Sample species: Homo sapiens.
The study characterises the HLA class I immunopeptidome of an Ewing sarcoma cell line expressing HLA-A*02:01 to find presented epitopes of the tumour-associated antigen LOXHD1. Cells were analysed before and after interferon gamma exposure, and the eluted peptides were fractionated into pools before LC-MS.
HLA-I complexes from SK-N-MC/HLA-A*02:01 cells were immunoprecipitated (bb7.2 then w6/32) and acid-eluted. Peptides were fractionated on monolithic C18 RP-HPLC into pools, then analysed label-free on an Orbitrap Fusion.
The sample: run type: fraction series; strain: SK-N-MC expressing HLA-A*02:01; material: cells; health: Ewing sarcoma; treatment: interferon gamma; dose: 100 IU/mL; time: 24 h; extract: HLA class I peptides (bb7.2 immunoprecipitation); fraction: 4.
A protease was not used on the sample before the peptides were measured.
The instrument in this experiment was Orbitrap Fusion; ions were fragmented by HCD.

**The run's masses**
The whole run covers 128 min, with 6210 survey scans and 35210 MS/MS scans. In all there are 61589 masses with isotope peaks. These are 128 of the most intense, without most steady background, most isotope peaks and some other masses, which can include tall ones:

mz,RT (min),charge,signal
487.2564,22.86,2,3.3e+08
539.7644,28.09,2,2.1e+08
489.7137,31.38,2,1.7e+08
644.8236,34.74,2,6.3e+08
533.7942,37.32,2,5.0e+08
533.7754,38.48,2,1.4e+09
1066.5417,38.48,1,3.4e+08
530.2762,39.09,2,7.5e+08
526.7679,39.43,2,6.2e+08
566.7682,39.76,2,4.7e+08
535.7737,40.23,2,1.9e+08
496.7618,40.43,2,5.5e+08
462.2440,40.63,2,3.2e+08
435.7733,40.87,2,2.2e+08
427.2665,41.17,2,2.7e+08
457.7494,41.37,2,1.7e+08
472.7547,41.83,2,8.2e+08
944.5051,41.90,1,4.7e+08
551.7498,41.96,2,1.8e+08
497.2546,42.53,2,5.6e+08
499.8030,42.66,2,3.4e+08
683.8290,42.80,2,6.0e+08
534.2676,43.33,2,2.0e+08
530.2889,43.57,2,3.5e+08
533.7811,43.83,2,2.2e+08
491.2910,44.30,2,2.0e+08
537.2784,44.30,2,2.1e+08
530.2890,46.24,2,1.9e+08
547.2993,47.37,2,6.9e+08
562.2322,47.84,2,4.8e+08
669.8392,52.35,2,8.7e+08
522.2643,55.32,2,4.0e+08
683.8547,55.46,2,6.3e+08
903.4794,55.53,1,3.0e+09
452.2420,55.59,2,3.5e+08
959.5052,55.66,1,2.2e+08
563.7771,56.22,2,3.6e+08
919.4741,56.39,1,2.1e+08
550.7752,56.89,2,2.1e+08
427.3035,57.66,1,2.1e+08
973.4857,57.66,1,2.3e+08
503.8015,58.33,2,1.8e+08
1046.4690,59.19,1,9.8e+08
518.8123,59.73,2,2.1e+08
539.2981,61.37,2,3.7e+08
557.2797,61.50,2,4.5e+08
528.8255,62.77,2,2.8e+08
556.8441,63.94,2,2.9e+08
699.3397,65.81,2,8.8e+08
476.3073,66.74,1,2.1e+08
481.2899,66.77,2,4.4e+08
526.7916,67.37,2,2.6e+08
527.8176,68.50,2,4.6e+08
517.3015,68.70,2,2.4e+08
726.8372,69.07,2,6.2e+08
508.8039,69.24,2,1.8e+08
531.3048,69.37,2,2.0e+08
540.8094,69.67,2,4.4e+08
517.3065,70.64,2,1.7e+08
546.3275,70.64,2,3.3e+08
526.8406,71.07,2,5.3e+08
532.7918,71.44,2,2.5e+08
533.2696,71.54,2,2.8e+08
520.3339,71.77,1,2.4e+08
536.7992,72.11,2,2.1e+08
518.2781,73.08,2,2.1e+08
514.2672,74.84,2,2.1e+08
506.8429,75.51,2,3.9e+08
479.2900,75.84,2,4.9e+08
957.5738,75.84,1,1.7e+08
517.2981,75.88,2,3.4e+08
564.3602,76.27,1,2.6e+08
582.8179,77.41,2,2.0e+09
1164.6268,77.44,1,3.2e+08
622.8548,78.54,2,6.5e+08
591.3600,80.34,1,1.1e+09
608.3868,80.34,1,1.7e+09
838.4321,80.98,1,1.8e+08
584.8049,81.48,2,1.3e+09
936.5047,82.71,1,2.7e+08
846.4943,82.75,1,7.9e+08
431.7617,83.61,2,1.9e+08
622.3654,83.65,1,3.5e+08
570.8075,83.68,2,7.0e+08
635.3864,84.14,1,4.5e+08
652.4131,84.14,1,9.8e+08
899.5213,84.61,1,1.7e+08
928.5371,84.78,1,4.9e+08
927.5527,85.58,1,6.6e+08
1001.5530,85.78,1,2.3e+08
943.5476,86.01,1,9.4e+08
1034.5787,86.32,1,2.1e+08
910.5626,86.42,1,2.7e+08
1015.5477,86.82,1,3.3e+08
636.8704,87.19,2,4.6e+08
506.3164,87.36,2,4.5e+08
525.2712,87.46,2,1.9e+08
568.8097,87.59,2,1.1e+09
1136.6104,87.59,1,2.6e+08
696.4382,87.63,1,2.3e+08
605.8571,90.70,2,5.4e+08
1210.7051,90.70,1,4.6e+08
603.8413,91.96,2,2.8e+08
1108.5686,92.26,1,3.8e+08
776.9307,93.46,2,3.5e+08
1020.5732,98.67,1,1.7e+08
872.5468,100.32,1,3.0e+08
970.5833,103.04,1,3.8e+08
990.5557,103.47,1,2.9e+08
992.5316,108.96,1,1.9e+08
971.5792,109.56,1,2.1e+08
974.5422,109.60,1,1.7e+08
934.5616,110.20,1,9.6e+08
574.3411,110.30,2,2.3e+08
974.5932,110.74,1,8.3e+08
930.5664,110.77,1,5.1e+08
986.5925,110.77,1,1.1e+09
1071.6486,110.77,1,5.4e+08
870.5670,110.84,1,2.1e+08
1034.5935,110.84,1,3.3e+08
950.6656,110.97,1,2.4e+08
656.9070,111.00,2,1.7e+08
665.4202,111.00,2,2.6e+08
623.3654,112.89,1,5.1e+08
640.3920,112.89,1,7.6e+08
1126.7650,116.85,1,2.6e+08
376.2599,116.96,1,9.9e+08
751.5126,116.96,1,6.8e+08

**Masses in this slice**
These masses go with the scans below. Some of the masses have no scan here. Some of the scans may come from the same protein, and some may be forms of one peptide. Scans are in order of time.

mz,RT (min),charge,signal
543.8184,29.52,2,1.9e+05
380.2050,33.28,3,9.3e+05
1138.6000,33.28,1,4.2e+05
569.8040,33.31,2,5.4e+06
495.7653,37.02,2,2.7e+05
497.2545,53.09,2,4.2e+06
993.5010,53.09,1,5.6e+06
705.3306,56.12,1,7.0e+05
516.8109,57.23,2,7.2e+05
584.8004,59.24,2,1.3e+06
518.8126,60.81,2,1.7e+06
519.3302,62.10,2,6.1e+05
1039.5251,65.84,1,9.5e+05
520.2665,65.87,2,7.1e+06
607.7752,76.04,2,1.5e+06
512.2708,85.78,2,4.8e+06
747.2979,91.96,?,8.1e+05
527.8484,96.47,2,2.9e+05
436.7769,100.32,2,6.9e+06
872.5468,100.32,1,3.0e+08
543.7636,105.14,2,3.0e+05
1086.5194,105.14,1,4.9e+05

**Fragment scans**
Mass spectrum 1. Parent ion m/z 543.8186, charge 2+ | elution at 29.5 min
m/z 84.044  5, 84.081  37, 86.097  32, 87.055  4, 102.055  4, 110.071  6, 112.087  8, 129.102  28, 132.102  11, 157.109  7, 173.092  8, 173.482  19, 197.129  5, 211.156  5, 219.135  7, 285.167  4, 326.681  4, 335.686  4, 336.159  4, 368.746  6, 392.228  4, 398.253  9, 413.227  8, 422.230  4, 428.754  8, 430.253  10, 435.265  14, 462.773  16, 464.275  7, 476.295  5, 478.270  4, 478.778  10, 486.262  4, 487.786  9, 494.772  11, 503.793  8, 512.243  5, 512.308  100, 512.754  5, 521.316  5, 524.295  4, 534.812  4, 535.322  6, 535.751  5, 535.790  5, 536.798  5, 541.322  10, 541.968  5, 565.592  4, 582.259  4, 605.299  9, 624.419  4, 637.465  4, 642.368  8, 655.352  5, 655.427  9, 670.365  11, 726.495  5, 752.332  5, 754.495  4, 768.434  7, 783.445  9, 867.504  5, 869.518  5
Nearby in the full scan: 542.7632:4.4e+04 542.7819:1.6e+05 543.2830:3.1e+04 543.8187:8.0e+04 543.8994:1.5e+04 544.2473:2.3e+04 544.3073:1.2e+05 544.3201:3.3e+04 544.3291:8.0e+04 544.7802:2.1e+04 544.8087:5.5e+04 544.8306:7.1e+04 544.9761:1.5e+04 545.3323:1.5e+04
Best hit: RQQKEITAL
ID confidence: secure
Fragment ions: 84.044 immonium E-H2O; 84.081 immonium K-NH3; 86.097 immonium L/I; 102.055 immonium E; 112.087 immonium R-NH3; 132.102 y1+; 285.167 b2+; 326.681 b5-H2O++; 335.686 b5++; 392.228 b6++; 413.227 b3+; 478.270 b8++; 524.295 b4-NH3+; 534.812 parent-H2O++; 541.322 b4+; 642.368 a5+; 670.365 b5+; 783.445 b6+

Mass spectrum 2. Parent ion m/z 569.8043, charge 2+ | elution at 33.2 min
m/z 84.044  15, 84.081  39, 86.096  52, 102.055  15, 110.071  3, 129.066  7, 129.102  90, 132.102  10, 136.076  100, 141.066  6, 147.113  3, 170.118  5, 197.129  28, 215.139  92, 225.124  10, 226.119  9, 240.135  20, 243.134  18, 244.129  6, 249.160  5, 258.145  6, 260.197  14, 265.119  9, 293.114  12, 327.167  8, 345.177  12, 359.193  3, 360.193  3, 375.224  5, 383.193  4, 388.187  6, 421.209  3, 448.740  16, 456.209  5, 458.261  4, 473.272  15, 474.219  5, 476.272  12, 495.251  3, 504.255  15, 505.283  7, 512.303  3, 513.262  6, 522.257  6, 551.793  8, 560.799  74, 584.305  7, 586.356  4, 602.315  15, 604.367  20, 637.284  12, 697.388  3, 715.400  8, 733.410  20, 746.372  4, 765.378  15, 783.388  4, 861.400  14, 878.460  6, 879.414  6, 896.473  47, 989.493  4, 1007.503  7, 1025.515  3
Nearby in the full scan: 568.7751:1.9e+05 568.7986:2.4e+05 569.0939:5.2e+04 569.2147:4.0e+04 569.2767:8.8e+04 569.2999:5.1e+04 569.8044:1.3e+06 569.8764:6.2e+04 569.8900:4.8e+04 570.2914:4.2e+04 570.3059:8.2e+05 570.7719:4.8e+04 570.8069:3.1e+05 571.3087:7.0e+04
Best hit: ELYEKTDKL
ID confidence: secure
Fragment ions: 84.044 immonium E-H2O; 84.081 immonium K-NH3; 86.096 immonium L/I; 102.055 a1+; 132.102 y1+; 136.076 immonium Y; 215.139 a2+; 225.124 b2-H2O+; 240.135 internal EK-H2O; 243.134 b2+; 244.129 internal DK; 258.145 internal EK; 260.197 y2+; 265.119 internal YE-CO; 293.114 internal YE; 327.167 internal KTD-H2O; 345.177 internal KTD; 359.193 internal EKT; 375.224 y3+; 388.187 b3-H2O+; 421.209 internal YEK; 448.740 y7++; 458.261 y4-H2O+; 473.272 internal KTDK; 474.219 internal EKTD; 476.272 y4+; 495.251 b8-H2O++; 504.255 b8++; 505.283 y8++; 522.257 internal YEKT; 560.799 parent-H2O++; 586.356 y5-H2O+; 604.367 y5+; 715.400 y6-H2O+; 733.410 y6+; 746.372 b6-H2O+; 861.400 b7-H2O+; 878.460 y7-H2O+; 879.414 b7+; 896.473 y7+; 989.493 b8-H2O+; 1007.503 b8+

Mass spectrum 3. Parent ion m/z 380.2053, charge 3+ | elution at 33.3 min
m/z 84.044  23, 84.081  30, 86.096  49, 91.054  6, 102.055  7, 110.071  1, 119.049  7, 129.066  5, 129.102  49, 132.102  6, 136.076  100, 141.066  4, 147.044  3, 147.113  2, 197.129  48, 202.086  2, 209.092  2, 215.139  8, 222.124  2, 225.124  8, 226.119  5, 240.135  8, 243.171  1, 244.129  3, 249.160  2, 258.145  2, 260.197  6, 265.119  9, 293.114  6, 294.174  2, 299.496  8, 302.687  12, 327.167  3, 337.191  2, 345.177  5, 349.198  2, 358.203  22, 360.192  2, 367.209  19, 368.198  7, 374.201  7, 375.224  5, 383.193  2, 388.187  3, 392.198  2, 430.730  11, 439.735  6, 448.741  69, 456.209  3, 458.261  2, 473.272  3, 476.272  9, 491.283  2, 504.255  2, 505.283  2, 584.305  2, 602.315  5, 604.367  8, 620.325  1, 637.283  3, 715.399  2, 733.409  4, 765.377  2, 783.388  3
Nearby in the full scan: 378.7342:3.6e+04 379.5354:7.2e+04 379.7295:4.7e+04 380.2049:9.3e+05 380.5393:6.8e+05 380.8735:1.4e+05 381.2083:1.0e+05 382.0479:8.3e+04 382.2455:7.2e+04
Same neutral mass as scan 2, in a different charge state and at about the same time. Recurring here: scan 2's y1+, y2+, y3+, y4+, y5+, y6+, y7++ and y8++.
Best hit: ELYEKTDKL
ID confidence: secure
Fragment ions: 84.044 immonium E-H2O; 84.081 immonium K-NH3; 86.096 immonium L/I; 102.055 a1+; 132.102 y1+; 136.076 immonium Y; 215.139 a2+; 225.124 b2-H2O+; 240.135 internal EK-H2O; 243.171 y2-NH3+; 244.129 internal DK; 258.145 internal EK; 260.197 y2+; 265.119 internal YE-CO; 293.114 internal YE; 294.174 y5-NH3++; 299.496 y7+++; 302.687 y5++; 327.167 internal KTD-H2O; 337.191 y8+++; 345.177 internal KTD; 367.209 y6++; 374.201 parent-H2O+++; 375.224 y3+; 388.187 b3-H2O+; 439.735 y7-H2O++; 448.741 y7++; 458.261 y4-H2O+; 473.272 internal KTDK; 476.272 y4+; 504.255 b8++; 505.283 y8++; 604.367 y5+; 715.399 y6-H2O+; 733.409 y6+

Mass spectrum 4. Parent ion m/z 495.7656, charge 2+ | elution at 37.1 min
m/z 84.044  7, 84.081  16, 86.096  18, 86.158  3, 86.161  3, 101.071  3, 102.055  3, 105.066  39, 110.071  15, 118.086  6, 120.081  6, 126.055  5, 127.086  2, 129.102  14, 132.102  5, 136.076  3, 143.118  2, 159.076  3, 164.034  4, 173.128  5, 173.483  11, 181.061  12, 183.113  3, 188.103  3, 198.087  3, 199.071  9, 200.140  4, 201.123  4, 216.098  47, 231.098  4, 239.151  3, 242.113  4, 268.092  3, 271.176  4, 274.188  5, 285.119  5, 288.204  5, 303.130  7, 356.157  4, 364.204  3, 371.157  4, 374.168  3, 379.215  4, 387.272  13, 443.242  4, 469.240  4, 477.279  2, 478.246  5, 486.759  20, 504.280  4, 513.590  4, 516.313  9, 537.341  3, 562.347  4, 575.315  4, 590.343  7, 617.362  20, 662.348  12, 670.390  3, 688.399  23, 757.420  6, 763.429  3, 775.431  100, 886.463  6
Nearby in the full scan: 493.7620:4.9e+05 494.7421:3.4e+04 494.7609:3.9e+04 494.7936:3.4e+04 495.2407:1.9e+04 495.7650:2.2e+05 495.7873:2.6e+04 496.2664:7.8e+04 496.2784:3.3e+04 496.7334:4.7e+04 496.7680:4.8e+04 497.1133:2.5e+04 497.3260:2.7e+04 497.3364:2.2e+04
Best hit: SQSATEVRL
ID confidence: secure
Fragment ions: 84.044 immonium E-H2O; 86.096 immonium L/I; 101.071 immonium Q; 102.055 immonium E; 132.102 y1+; 159.076 internal SA; 188.103 a2+; 198.087 b2-H2O+; 199.071 b2-NH3+; 216.098 b2+; 231.098 internal TE; 271.176 y2-NH3+; 285.119 b3-H2O+; 288.204 y2+; 303.130 b3+; 356.157 b4-H2O+; 374.168 b4+; 379.215 y7-H2O++; 387.272 y3+; 443.242 y8-H2O++; 486.759 parent-H2O++; 516.313 y4+; 617.362 y5+; 670.390 y6-H2O+; 688.399 y6+; 757.420 y7-H2O+; 775.431 y7+; 886.463 y8-NH3+

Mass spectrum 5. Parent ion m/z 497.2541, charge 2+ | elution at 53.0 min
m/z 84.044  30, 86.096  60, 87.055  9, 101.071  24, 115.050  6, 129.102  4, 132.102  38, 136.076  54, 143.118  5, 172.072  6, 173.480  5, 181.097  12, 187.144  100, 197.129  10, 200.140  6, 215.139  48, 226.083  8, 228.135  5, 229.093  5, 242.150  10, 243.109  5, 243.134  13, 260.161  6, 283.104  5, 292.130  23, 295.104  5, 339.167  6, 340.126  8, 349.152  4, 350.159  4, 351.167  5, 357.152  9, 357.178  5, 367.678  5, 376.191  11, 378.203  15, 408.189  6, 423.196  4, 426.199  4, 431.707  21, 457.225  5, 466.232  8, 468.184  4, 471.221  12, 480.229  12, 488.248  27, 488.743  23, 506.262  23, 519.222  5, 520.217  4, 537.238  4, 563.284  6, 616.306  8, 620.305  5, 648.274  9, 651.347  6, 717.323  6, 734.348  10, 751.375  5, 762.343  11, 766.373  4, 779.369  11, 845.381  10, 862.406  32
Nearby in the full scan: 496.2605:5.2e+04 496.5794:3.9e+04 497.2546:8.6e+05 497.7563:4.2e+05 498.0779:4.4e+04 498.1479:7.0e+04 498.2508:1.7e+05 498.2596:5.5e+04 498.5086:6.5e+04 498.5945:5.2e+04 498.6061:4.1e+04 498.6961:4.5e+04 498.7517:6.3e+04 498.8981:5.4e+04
Best hit: TLYQGGNQL
ID confidence: secure
Fragment ions: 84.044 immonium Q-NH3; 86.096 immonium L/I; 87.055 immonium N; 101.071 immonium Q; 115.050 internal GG; 132.102 y1+; 136.076 immonium Y; 172.072 internal GN; 187.144 a2+; 197.129 b2-H2O+; 215.139 b2+; 229.093 internal GGN; 242.150 y2-H2O+; 243.109 internal NQ; 243.134 y2-NH3+; 260.161 y2+; 292.130 internal YQ; 349.152 internal YQG; 357.152 internal QGGN; 357.178 y3-NH3+; 378.203 b3+; 471.221 y5-NH3+; 488.248 y5+; 488.743 parent-NH3++; 506.262 b4+; 563.284 b5+; 616.306 y6+; 620.305 b6+; 717.323 b7-NH3+; 734.348 b7+; 762.343 y7-NH3+; 779.369 y7+; 845.381 b8-NH3+; 862.406 b8+

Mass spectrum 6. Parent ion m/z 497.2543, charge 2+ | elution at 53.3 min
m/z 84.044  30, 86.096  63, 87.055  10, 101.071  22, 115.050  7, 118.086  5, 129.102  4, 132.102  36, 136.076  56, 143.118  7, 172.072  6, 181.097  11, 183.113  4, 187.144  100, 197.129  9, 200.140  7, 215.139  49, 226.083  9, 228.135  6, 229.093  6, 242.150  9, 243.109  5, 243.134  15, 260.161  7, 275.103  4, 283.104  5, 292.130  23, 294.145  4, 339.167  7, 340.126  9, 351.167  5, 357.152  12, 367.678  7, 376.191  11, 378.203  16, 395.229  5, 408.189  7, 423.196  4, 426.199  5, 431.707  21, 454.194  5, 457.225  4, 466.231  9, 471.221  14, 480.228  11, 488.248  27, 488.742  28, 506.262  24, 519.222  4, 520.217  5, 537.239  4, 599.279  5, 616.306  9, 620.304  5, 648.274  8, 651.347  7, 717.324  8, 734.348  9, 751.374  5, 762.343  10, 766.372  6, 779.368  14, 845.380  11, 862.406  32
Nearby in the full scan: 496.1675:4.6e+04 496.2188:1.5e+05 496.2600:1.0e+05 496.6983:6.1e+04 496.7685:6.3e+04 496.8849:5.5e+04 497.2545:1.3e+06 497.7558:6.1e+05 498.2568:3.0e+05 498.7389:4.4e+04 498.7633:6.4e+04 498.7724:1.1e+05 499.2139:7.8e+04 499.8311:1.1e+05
The same precursor as scan 5 and at about the same time. The peaks in common include scan 5's b6+, b7+, b8+, y1+, y2+, y5+, y6+ and y7+.
Best hit: TLYQGGNQL
ID confidence: secure
Fragment ions: 84.044 immonium Q-NH3; 86.096 immonium L/I; 87.055 immonium N; 101.071 immonium Q; 115.050 internal GG; 132.102 y1+; 136.076 immonium Y; 172.072 internal GN; 187.144 a2+; 197.129 b2-H2O+; 215.139 b2+; 229.093 internal GGN; 242.150 y2-H2O+; 243.109 internal NQ; 243.134 y2-NH3+; 260.161 y2+; 292.130 internal YQ; 357.152 internal QGGN; 378.203 b3+; 471.221 y5-NH3+; 488.248 y5+; 488.742 parent-NH3++; 506.262 b4+; 599.279 y6-NH3+; 616.306 y6+; 620.304 b6+; 717.324 b7-NH3+; 734.348 b7+; 762.343 y7-NH3+; 779.368 y7+; 845.380 b8-NH3+; 862.406 b8+

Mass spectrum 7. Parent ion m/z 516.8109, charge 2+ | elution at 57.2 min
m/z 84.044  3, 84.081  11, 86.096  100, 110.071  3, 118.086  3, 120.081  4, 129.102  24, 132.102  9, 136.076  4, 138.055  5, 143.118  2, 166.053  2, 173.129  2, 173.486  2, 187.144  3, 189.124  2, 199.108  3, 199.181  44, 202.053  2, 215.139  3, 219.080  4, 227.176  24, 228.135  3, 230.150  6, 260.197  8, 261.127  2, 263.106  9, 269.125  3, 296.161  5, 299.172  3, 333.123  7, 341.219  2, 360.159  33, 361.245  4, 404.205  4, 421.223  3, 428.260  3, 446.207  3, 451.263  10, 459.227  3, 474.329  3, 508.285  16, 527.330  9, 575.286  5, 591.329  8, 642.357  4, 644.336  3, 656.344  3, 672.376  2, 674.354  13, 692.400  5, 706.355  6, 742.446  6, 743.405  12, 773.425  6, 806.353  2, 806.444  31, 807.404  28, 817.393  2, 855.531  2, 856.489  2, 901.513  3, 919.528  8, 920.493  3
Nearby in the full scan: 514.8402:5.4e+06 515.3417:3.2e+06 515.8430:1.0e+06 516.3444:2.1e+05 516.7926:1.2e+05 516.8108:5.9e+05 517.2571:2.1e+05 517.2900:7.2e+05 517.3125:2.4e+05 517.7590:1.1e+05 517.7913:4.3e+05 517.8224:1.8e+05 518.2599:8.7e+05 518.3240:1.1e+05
Best hit: ILNAM(ox)ITKI
ID confidence: secure
Fragment ions: 84.081 immonium K-NH3; 86.096 immonium L/I; 132.102 y1+; 187.144 internal IT-CO; 199.181 a2+; 215.139 internal IT; 219.080 internal AM(ox); 227.176 b2+; 228.135 internal LN; 230.150 internal TK; 260.197 y2+; 261.127 internal M(ox)I; 299.172 internal LNA; 333.123 internal NAM(ox); 341.219 b3+; 361.245 y3+; 446.207 internal LNAM(ox); 451.263 b8++; 474.329 y4+; 672.376 b6+; 692.400 y6+; 742.446 y7-CH4SO+; 773.425 b7+; 806.444 y7+; 855.531 y8-CH4SO+; 901.513 b8+; 919.528 y8+

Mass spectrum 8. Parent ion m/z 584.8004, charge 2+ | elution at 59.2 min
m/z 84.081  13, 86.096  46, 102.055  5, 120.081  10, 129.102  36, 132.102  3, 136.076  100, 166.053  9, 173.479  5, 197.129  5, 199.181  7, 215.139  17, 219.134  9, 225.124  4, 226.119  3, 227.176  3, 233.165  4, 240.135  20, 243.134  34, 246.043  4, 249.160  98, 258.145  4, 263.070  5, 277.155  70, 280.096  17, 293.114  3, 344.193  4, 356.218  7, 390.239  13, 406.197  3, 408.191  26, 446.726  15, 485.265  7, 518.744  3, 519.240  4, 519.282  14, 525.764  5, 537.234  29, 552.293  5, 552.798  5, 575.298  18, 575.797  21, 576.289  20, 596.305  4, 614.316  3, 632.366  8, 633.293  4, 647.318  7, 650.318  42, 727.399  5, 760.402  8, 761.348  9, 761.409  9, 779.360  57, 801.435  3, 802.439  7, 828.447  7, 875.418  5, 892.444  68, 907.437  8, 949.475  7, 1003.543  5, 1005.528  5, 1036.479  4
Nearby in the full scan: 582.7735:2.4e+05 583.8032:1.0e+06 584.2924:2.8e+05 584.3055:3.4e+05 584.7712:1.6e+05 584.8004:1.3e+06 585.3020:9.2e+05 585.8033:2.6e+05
Best hit: YLIELEKNM(ox)
ID confidence: secure
Fragment ions: 84.081 immonium K-NH3; 86.096 immonium L/I; 102.055 immonium E; 136.076 immonium Y; 166.053 y1+; 199.181 internal LI-CO; 215.139 internal IE-CO; 225.124 internal IE-H2O; 227.176 internal LI; 240.135 internal EK-H2O; 243.134 internal IE; 249.160 a2+; 258.145 internal EK; 263.070 y2-NH3+; 277.155 b2+; 280.096 y2+; 344.193 y3-CH4SO+; 356.218 internal LIE; 390.239 b3+; 408.191 y3+; 446.726 y7++; 519.282 b4+; 537.234 y4+; 552.798 parent-CH4SO++; 575.797 parent-H2O++; 576.289 parent-NH3++; 632.366 b5+; 633.293 y5-NH3+; 650.318 y5+; 761.348 y6-H2O+; 761.409 b6+; 779.360 y6+; 828.447 y7-CH4SO+; 875.418 y7-NH3+; 892.444 y7+; 1003.543 b8+; 1005.528 y8+

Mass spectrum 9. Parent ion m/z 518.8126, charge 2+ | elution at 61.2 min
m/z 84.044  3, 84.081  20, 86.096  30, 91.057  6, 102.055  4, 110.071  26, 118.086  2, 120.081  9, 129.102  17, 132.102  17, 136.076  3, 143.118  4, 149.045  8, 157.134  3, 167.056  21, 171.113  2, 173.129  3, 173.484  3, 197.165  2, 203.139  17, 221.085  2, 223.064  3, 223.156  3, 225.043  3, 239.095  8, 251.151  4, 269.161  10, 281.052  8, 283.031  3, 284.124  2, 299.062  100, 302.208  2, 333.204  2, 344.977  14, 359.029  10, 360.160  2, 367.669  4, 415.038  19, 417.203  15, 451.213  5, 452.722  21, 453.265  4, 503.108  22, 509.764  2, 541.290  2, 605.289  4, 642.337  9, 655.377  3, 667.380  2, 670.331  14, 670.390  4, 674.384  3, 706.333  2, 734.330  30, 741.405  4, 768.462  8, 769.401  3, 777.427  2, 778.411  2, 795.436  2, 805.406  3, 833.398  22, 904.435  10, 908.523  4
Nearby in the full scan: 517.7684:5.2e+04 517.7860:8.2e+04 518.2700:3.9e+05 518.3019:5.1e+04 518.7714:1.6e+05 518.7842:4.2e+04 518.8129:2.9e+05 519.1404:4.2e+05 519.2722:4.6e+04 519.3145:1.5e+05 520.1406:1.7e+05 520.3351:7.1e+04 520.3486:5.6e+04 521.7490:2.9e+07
Best hit: KLQDGLLHI
ID confidence: secure
Fragment ions: 84.044 immonium Q-NH3; 84.081 immonium K-NH3; 86.096 immonium L/I; 110.071 immonium H; 132.102 y1+; 251.151 y2-H2O+; 269.161 y2+; 453.265 b8++; 655.377 b6+; 667.380 y6+; 768.462 b7+; 777.427 y7-H2O+; 778.411 y7-NH3+; 795.436 y7+; 908.523 y8+
Probable co-eluting peptide: RM(ox)FPGEVAL (2+, m/z 518.27): 203.139 y2+; 302.208 y3+; 451.213 b3+; 605.289 b5+; 734.330 b6+; 833.398 b7+; 904.435 b8+

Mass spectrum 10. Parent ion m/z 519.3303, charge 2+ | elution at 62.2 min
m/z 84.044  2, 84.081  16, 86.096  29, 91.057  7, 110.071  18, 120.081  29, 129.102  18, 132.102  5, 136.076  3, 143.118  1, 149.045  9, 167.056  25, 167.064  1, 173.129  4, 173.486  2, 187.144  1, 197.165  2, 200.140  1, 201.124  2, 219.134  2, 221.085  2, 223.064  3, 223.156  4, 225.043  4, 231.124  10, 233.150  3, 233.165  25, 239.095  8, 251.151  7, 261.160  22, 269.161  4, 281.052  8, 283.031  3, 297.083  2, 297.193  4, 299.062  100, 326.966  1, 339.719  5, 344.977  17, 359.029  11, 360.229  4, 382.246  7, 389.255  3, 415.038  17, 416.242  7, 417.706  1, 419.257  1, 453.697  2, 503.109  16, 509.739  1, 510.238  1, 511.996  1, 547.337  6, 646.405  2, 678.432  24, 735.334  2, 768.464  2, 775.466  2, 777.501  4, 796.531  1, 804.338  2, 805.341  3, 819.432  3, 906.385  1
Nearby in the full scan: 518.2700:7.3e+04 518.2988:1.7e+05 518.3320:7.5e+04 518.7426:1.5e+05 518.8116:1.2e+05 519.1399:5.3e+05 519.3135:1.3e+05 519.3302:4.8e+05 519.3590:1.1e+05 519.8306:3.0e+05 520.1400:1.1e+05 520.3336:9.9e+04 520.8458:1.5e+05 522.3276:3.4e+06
Best hit: FLVPAKHLL
ID confidence: secure
Fragment ions: 84.081 immonium K-NH3; 86.096 immonium L/I; 110.071 immonium H; 120.081 immonium F; 132.102 y1+; 233.165 a2+; 261.160 b2+; 297.193 internal PAK; 339.719 y6++; 360.229 b3+; 382.246 y3+; 389.255 y7++; 547.337 internal PAKHL; 678.432 y6+; 775.466 b7-H2O+; 777.501 y7+

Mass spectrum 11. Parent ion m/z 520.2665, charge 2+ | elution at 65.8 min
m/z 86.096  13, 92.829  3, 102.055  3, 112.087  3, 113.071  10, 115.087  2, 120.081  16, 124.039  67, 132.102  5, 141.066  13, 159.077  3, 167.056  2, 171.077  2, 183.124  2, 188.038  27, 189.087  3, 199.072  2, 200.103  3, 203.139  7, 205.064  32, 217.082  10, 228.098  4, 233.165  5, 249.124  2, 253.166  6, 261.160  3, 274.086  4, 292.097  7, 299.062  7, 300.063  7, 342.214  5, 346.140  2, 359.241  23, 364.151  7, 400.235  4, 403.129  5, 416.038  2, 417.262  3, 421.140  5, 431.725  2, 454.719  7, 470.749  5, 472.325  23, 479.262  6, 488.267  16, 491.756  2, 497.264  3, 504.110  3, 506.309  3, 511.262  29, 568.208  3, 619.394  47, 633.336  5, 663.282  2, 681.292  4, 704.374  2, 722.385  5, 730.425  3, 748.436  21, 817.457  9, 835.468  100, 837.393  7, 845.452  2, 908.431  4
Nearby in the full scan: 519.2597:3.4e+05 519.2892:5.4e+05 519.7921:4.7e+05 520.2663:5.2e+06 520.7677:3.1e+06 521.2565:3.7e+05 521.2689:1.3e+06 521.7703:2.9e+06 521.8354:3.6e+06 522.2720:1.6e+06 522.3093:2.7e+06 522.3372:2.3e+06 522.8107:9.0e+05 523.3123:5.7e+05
Best hit: GM(ox)SEFLRAL
ID confidence: secure
Fragment ions: 86.096 immonium L/I; 102.055 immonium E; 112.087 immonium R-NH3; 120.081 immonium F; 132.102 y1+; 141.066 b2-CH4SO+; 189.087 internal SE-CO; 199.072 internal SE-H2O; 203.139 y2+; 205.064 b2+; 217.082 internal SE; 228.098 b3-CH4SO+; 233.165 internal FL-CO; 261.160 internal FL; 274.086 b3-H2O+; 292.097 b3+; 342.214 y3-NH3+; 346.140 internal SEF-H2O; 359.241 y3+; 364.151 internal SEF; 403.129 b4-H2O+; 417.262 internal FLR; 421.140 b4+; 454.719 b8++; 472.325 y4+; 488.267 parent-CH4SO++; 491.756 y8++; 511.262 parent-H2O++; 568.208 b5+; 619.394 y5+; 663.282 b6-H2O+; 681.292 b6+; 730.425 y6-H2O+; 748.436 y6+; 817.457 y7-H2O+; 835.468 y7+; 837.393 b7+; 908.431 b8+

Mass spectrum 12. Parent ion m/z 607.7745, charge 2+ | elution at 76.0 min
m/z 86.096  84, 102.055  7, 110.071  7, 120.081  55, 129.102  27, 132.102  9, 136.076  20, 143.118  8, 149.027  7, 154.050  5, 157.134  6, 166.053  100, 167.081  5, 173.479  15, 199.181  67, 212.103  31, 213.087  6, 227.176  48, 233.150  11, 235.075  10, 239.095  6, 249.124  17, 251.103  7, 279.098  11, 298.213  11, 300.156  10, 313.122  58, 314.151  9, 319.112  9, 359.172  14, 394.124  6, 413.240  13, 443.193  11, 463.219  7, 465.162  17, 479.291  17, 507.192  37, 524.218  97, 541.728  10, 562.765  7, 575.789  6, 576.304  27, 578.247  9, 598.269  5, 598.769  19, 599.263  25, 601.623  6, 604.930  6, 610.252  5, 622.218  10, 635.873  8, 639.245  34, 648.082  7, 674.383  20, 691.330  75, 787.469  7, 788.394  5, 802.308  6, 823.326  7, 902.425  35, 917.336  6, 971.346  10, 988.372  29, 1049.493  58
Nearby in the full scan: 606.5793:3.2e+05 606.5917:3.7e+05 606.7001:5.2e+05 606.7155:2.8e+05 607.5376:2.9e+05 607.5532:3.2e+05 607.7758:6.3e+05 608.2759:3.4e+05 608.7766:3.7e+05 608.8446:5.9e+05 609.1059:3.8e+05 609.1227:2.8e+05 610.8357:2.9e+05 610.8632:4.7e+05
Best hit: ILADYDPNFM(ox)
ID confidence: secure
Fragment ions: 86.096 immonium L/I; 102.055 y1-CH4SO+; 120.081 immonium F; 136.076 immonium Y; 166.053 y1+; 199.181 a2+; 212.103 internal PN; 213.087 internal DP; 227.176 b2+; 249.124 y2-CH4SO+; 251.103 internal DY-CO; 279.098 internal DY; 298.213 b3+; 300.156 internal LAD; 313.122 y2+; 359.172 internal PNF; 394.124 internal DYD; 413.240 b4+; 463.219 internal LADY; 465.162 internal ADYD; 507.192 y4-NH3+; 524.218 y4+; 576.304 b5+; 598.769 parent-H2O++; 599.263 parent-NH3++; 622.218 y5-NH3+; 639.245 y5+; 691.330 b6+; 802.308 y6+; 902.425 b8+; 917.336 y7+; 971.346 y8-NH3+; 988.372 y8+; 1049.493 b9+

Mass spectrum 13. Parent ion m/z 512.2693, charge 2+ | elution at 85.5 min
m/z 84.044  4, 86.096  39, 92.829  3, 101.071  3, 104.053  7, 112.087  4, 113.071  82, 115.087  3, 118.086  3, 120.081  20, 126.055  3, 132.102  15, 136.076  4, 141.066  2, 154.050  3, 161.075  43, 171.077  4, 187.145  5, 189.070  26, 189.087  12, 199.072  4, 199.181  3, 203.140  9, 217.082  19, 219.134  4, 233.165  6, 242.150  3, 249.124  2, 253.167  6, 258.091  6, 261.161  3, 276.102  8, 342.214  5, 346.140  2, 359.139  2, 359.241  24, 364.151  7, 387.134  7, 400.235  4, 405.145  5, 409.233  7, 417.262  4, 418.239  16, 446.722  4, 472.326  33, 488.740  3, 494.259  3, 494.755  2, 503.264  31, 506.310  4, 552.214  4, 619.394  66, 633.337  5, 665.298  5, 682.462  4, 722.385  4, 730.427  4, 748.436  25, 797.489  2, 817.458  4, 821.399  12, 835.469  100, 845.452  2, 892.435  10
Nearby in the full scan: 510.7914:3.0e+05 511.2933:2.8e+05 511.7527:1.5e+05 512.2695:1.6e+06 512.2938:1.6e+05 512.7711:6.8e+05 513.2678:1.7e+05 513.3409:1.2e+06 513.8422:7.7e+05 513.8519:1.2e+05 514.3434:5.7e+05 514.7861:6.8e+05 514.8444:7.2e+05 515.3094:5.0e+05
Against scan 11, the neutral mass is about 15.99 Da lighter. Recurring here: scan 11's y1+, y2+, y3+, y4+, y5+, y6+ and y7+. Moved by the same mass: scan 11's b2+ to 189.070, b3+ to 276.102, b4+ to 405.145, b5+ to 552.214, b6+ to 665.298.
Best hit: GMSEFLRAL
ID confidence: secure
Fragment ions: 84.044 immonium E-H2O; 86.096 immonium L/I; 104.053 immonium M; 112.087 immonium R-NH3; 120.081 immonium F; 132.102 y1+; 161.075 a2+; 189.070 b2+; 189.087 internal SE-CO; 199.072 internal SE-H2O; 203.140 y2+; 217.082 internal SE; 233.165 internal FL-CO; 258.091 b3-H2O+; 261.161 internal FL; 276.102 b3+; 342.214 y3-NH3+; 346.140 internal SEF-H2O; 359.241 y3+; 364.151 internal SEF; 387.134 b4-H2O+; 405.145 b4+; 409.233 y7-H2O++; 417.262 internal FLR; 418.239 y7++; 446.722 b8++; 472.326 y4+; 503.264 parent-H2O++; 552.214 b5+; 619.394 y5+; 665.298 b6+; 730.427 y6-H2O+; 748.436 y6+; 817.458 y7-H2O+; 821.399 b7+; 835.469 y7+; 892.435 b8+

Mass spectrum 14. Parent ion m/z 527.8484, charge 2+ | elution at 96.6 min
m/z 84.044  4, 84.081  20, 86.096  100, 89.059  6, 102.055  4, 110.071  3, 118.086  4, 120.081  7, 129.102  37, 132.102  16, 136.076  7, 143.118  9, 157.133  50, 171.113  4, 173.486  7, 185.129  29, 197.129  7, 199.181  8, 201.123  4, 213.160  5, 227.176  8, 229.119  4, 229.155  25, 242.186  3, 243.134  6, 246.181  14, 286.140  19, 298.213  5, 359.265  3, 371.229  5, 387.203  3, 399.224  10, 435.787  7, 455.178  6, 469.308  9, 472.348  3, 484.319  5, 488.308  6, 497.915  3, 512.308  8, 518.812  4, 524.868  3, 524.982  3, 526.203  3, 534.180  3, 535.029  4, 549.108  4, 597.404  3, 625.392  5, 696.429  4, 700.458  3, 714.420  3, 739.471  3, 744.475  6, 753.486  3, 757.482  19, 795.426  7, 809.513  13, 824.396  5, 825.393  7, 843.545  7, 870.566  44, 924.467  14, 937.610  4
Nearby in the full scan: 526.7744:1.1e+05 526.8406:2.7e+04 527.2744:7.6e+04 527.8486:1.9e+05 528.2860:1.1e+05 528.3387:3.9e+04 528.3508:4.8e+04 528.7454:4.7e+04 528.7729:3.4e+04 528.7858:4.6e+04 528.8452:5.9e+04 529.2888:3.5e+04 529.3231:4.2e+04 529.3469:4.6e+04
Best hit: AILGDILLKV
ID confidence: secure
Fragment ions: 84.081 immonium K-NH3; 86.096 immonium L/I; 118.086 y1+; 143.118 internal LG-CO; 157.133 a2+; 171.113 internal LG; 185.129 b2+; 199.181 internal IL-CO; 201.123 internal DI-CO; 227.176 internal IL; 229.119 internal DI; 229.155 y2-NH3+; 242.186 internal LK; 246.181 y2+; 286.140 internal LGD; 298.213 b3+; 359.265 y3+; 399.224 internal ILGD; 435.787 y8++; 469.308 b9++; 472.348 y4+; 696.429 b7+; 700.458 y6+; 739.471 y7-H2O+; 757.482 y7+; 809.513 b8+; 870.566 y8+; 937.610 b9+

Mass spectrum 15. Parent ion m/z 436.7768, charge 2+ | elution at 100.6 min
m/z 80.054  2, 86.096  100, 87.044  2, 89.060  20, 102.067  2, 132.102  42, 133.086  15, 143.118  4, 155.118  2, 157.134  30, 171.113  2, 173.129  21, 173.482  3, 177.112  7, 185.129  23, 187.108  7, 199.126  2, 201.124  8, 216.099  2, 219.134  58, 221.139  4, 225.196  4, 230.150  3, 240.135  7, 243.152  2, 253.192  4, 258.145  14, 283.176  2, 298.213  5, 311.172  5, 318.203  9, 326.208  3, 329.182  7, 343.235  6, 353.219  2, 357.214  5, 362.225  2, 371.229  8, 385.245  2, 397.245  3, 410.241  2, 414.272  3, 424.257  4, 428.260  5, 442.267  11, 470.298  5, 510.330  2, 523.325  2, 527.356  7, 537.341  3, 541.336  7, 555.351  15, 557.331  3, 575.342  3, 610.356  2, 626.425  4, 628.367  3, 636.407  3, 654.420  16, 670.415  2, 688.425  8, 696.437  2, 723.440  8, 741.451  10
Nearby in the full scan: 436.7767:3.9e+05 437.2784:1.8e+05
Best hit: ALLSGIVSI
ID confidence: secure
Fragment ions: 86.096 immonium L/I; 132.102 y1+; 143.118 internal GI-CO; 157.134 a2+; 171.113 internal GI; 185.129 b2+; 187.108 internal VS; 201.124 y2-H2O+; 219.134 y2+; 240.135 internal LSG-H2O; 258.145 internal LSG; 298.213 b3+; 318.203 y3+; 357.214 internal SGIV; 371.229 internal LLSG; 385.245 b4+; 414.272 a5+; 424.257 b5-H2O+; 428.260 parent-NH3++; 442.267 b5+; 470.298 y5-H2O+; 527.356 a6+; 537.341 b6-H2O+; 555.351 b6+; 557.331 y6-H2O+; 575.342 y6+; 626.425 a7+; 636.407 b7-H2O+; 654.420 b7+; 670.415 y7-H2O+; 688.425 y7+; 723.440 b8-H2O+; 741.451 b8+

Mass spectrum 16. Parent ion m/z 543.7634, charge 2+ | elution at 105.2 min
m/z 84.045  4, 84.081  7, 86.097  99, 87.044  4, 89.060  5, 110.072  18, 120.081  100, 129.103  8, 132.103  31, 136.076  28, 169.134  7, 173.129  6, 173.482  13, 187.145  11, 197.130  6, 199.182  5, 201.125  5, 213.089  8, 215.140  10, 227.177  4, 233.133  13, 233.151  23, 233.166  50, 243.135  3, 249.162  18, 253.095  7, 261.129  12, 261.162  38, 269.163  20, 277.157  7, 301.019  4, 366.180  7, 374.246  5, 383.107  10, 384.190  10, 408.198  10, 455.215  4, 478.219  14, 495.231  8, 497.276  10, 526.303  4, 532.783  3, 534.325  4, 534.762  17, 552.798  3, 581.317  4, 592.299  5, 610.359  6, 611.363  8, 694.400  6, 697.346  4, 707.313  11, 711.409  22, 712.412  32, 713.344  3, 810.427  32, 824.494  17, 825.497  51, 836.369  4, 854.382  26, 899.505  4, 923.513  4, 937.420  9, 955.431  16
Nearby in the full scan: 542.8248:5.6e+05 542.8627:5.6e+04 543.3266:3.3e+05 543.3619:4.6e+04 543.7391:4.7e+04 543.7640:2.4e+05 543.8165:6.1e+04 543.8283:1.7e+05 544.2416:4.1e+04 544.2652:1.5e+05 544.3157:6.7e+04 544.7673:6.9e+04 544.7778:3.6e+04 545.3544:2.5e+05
Best hit: M(ox)LFSPDFTL
ID confidence: secure
Fragment ions: 86.097 immonium L/I; 120.081 immonium F; 132.103 y1+; 197.130 b2-CH4SO+; 213.089 internal PD; 215.140 y2-H2O+; 233.133 a2+; 233.151 y2+; 261.129 b2+; 408.198 b3+; 495.231 b4+; 534.762 parent-H2O++; 592.299 y5+; 707.313 b6+; 836.369 b7-H2O+; 854.382 b7+; 937.420 b8-H2O+; 955.431 b8+
Probable co-eluting peptide: FLITILDHL (2+, m/z 542.82): 261.162 b2+; 269.163 y2+; 374.246 b3+; 384.190 y3+; 497.276 y4+; 610.359 y5+; 711.409 y6+; 824.494 y7+

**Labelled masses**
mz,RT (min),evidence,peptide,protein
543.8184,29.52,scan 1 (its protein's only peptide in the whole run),RQQKEITAL,BTN3A2 (rests on one peptide)
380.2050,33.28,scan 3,ELYEKTDKL,TTC1
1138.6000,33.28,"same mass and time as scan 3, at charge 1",ELYEKTDKL,TTC1
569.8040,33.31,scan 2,ELYEKTDKL,TTC1
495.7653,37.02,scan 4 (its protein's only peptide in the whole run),SQSATEVRL,TEX9 (rests on one peptide)
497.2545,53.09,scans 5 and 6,TLYQGGNQL,HAUS3
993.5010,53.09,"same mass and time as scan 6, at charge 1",TLYQGGNQL,HAUS3
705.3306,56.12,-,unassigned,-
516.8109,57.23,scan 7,ILNAM(ox)ITKI,HAUS3
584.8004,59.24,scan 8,YLIELEKNM(ox),TTC1
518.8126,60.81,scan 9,KLQDGLLHI,TIMP1
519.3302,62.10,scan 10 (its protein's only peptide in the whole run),FLVPAKHLL,ARHGEF40 (rests on one peptide)
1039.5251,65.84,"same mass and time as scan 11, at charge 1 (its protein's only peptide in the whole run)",GM(ox)SEFLRAL,GPN2 (rests on one peptide)
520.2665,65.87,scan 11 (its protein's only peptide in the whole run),GM(ox)SEFLRAL,GPN2 (rests on one peptide)
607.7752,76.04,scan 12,ILADYDPNFM(ox),POLK
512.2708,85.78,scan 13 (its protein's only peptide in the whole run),GMSEFLRAL,GPN2 (rests on one peptide)
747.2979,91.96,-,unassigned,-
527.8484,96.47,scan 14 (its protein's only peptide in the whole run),AILGDILLKV,KDM8 (rests on one peptide)
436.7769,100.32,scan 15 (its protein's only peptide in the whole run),ALLSGIVSI,MTX1 (rests on one peptide)
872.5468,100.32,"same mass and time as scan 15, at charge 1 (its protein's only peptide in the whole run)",ALLSGIVSI,MTX1 (rests on one peptide)
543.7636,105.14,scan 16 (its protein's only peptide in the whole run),M(ox)LFSPDFTL,FAN1 (rests on one peptide)
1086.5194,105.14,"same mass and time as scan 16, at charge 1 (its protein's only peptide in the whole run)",M(ox)LFSPDFTL,FAN1 (rests on one peptide)

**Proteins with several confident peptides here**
- Scans 2, 3 and 8: 2 peptides of Tetratricopeptide repeat protein 1 (TTC1, Q99614). These scans cover residues 96-104 and 197-205 of its 292 residues.
- Scans 5, 6 and 7: 2 peptides of HAUS augmin-like complex subunit 3 (HAUS3, Q68CZ6). These scans cover residues 154-162 and 513-521 of its 603 residues.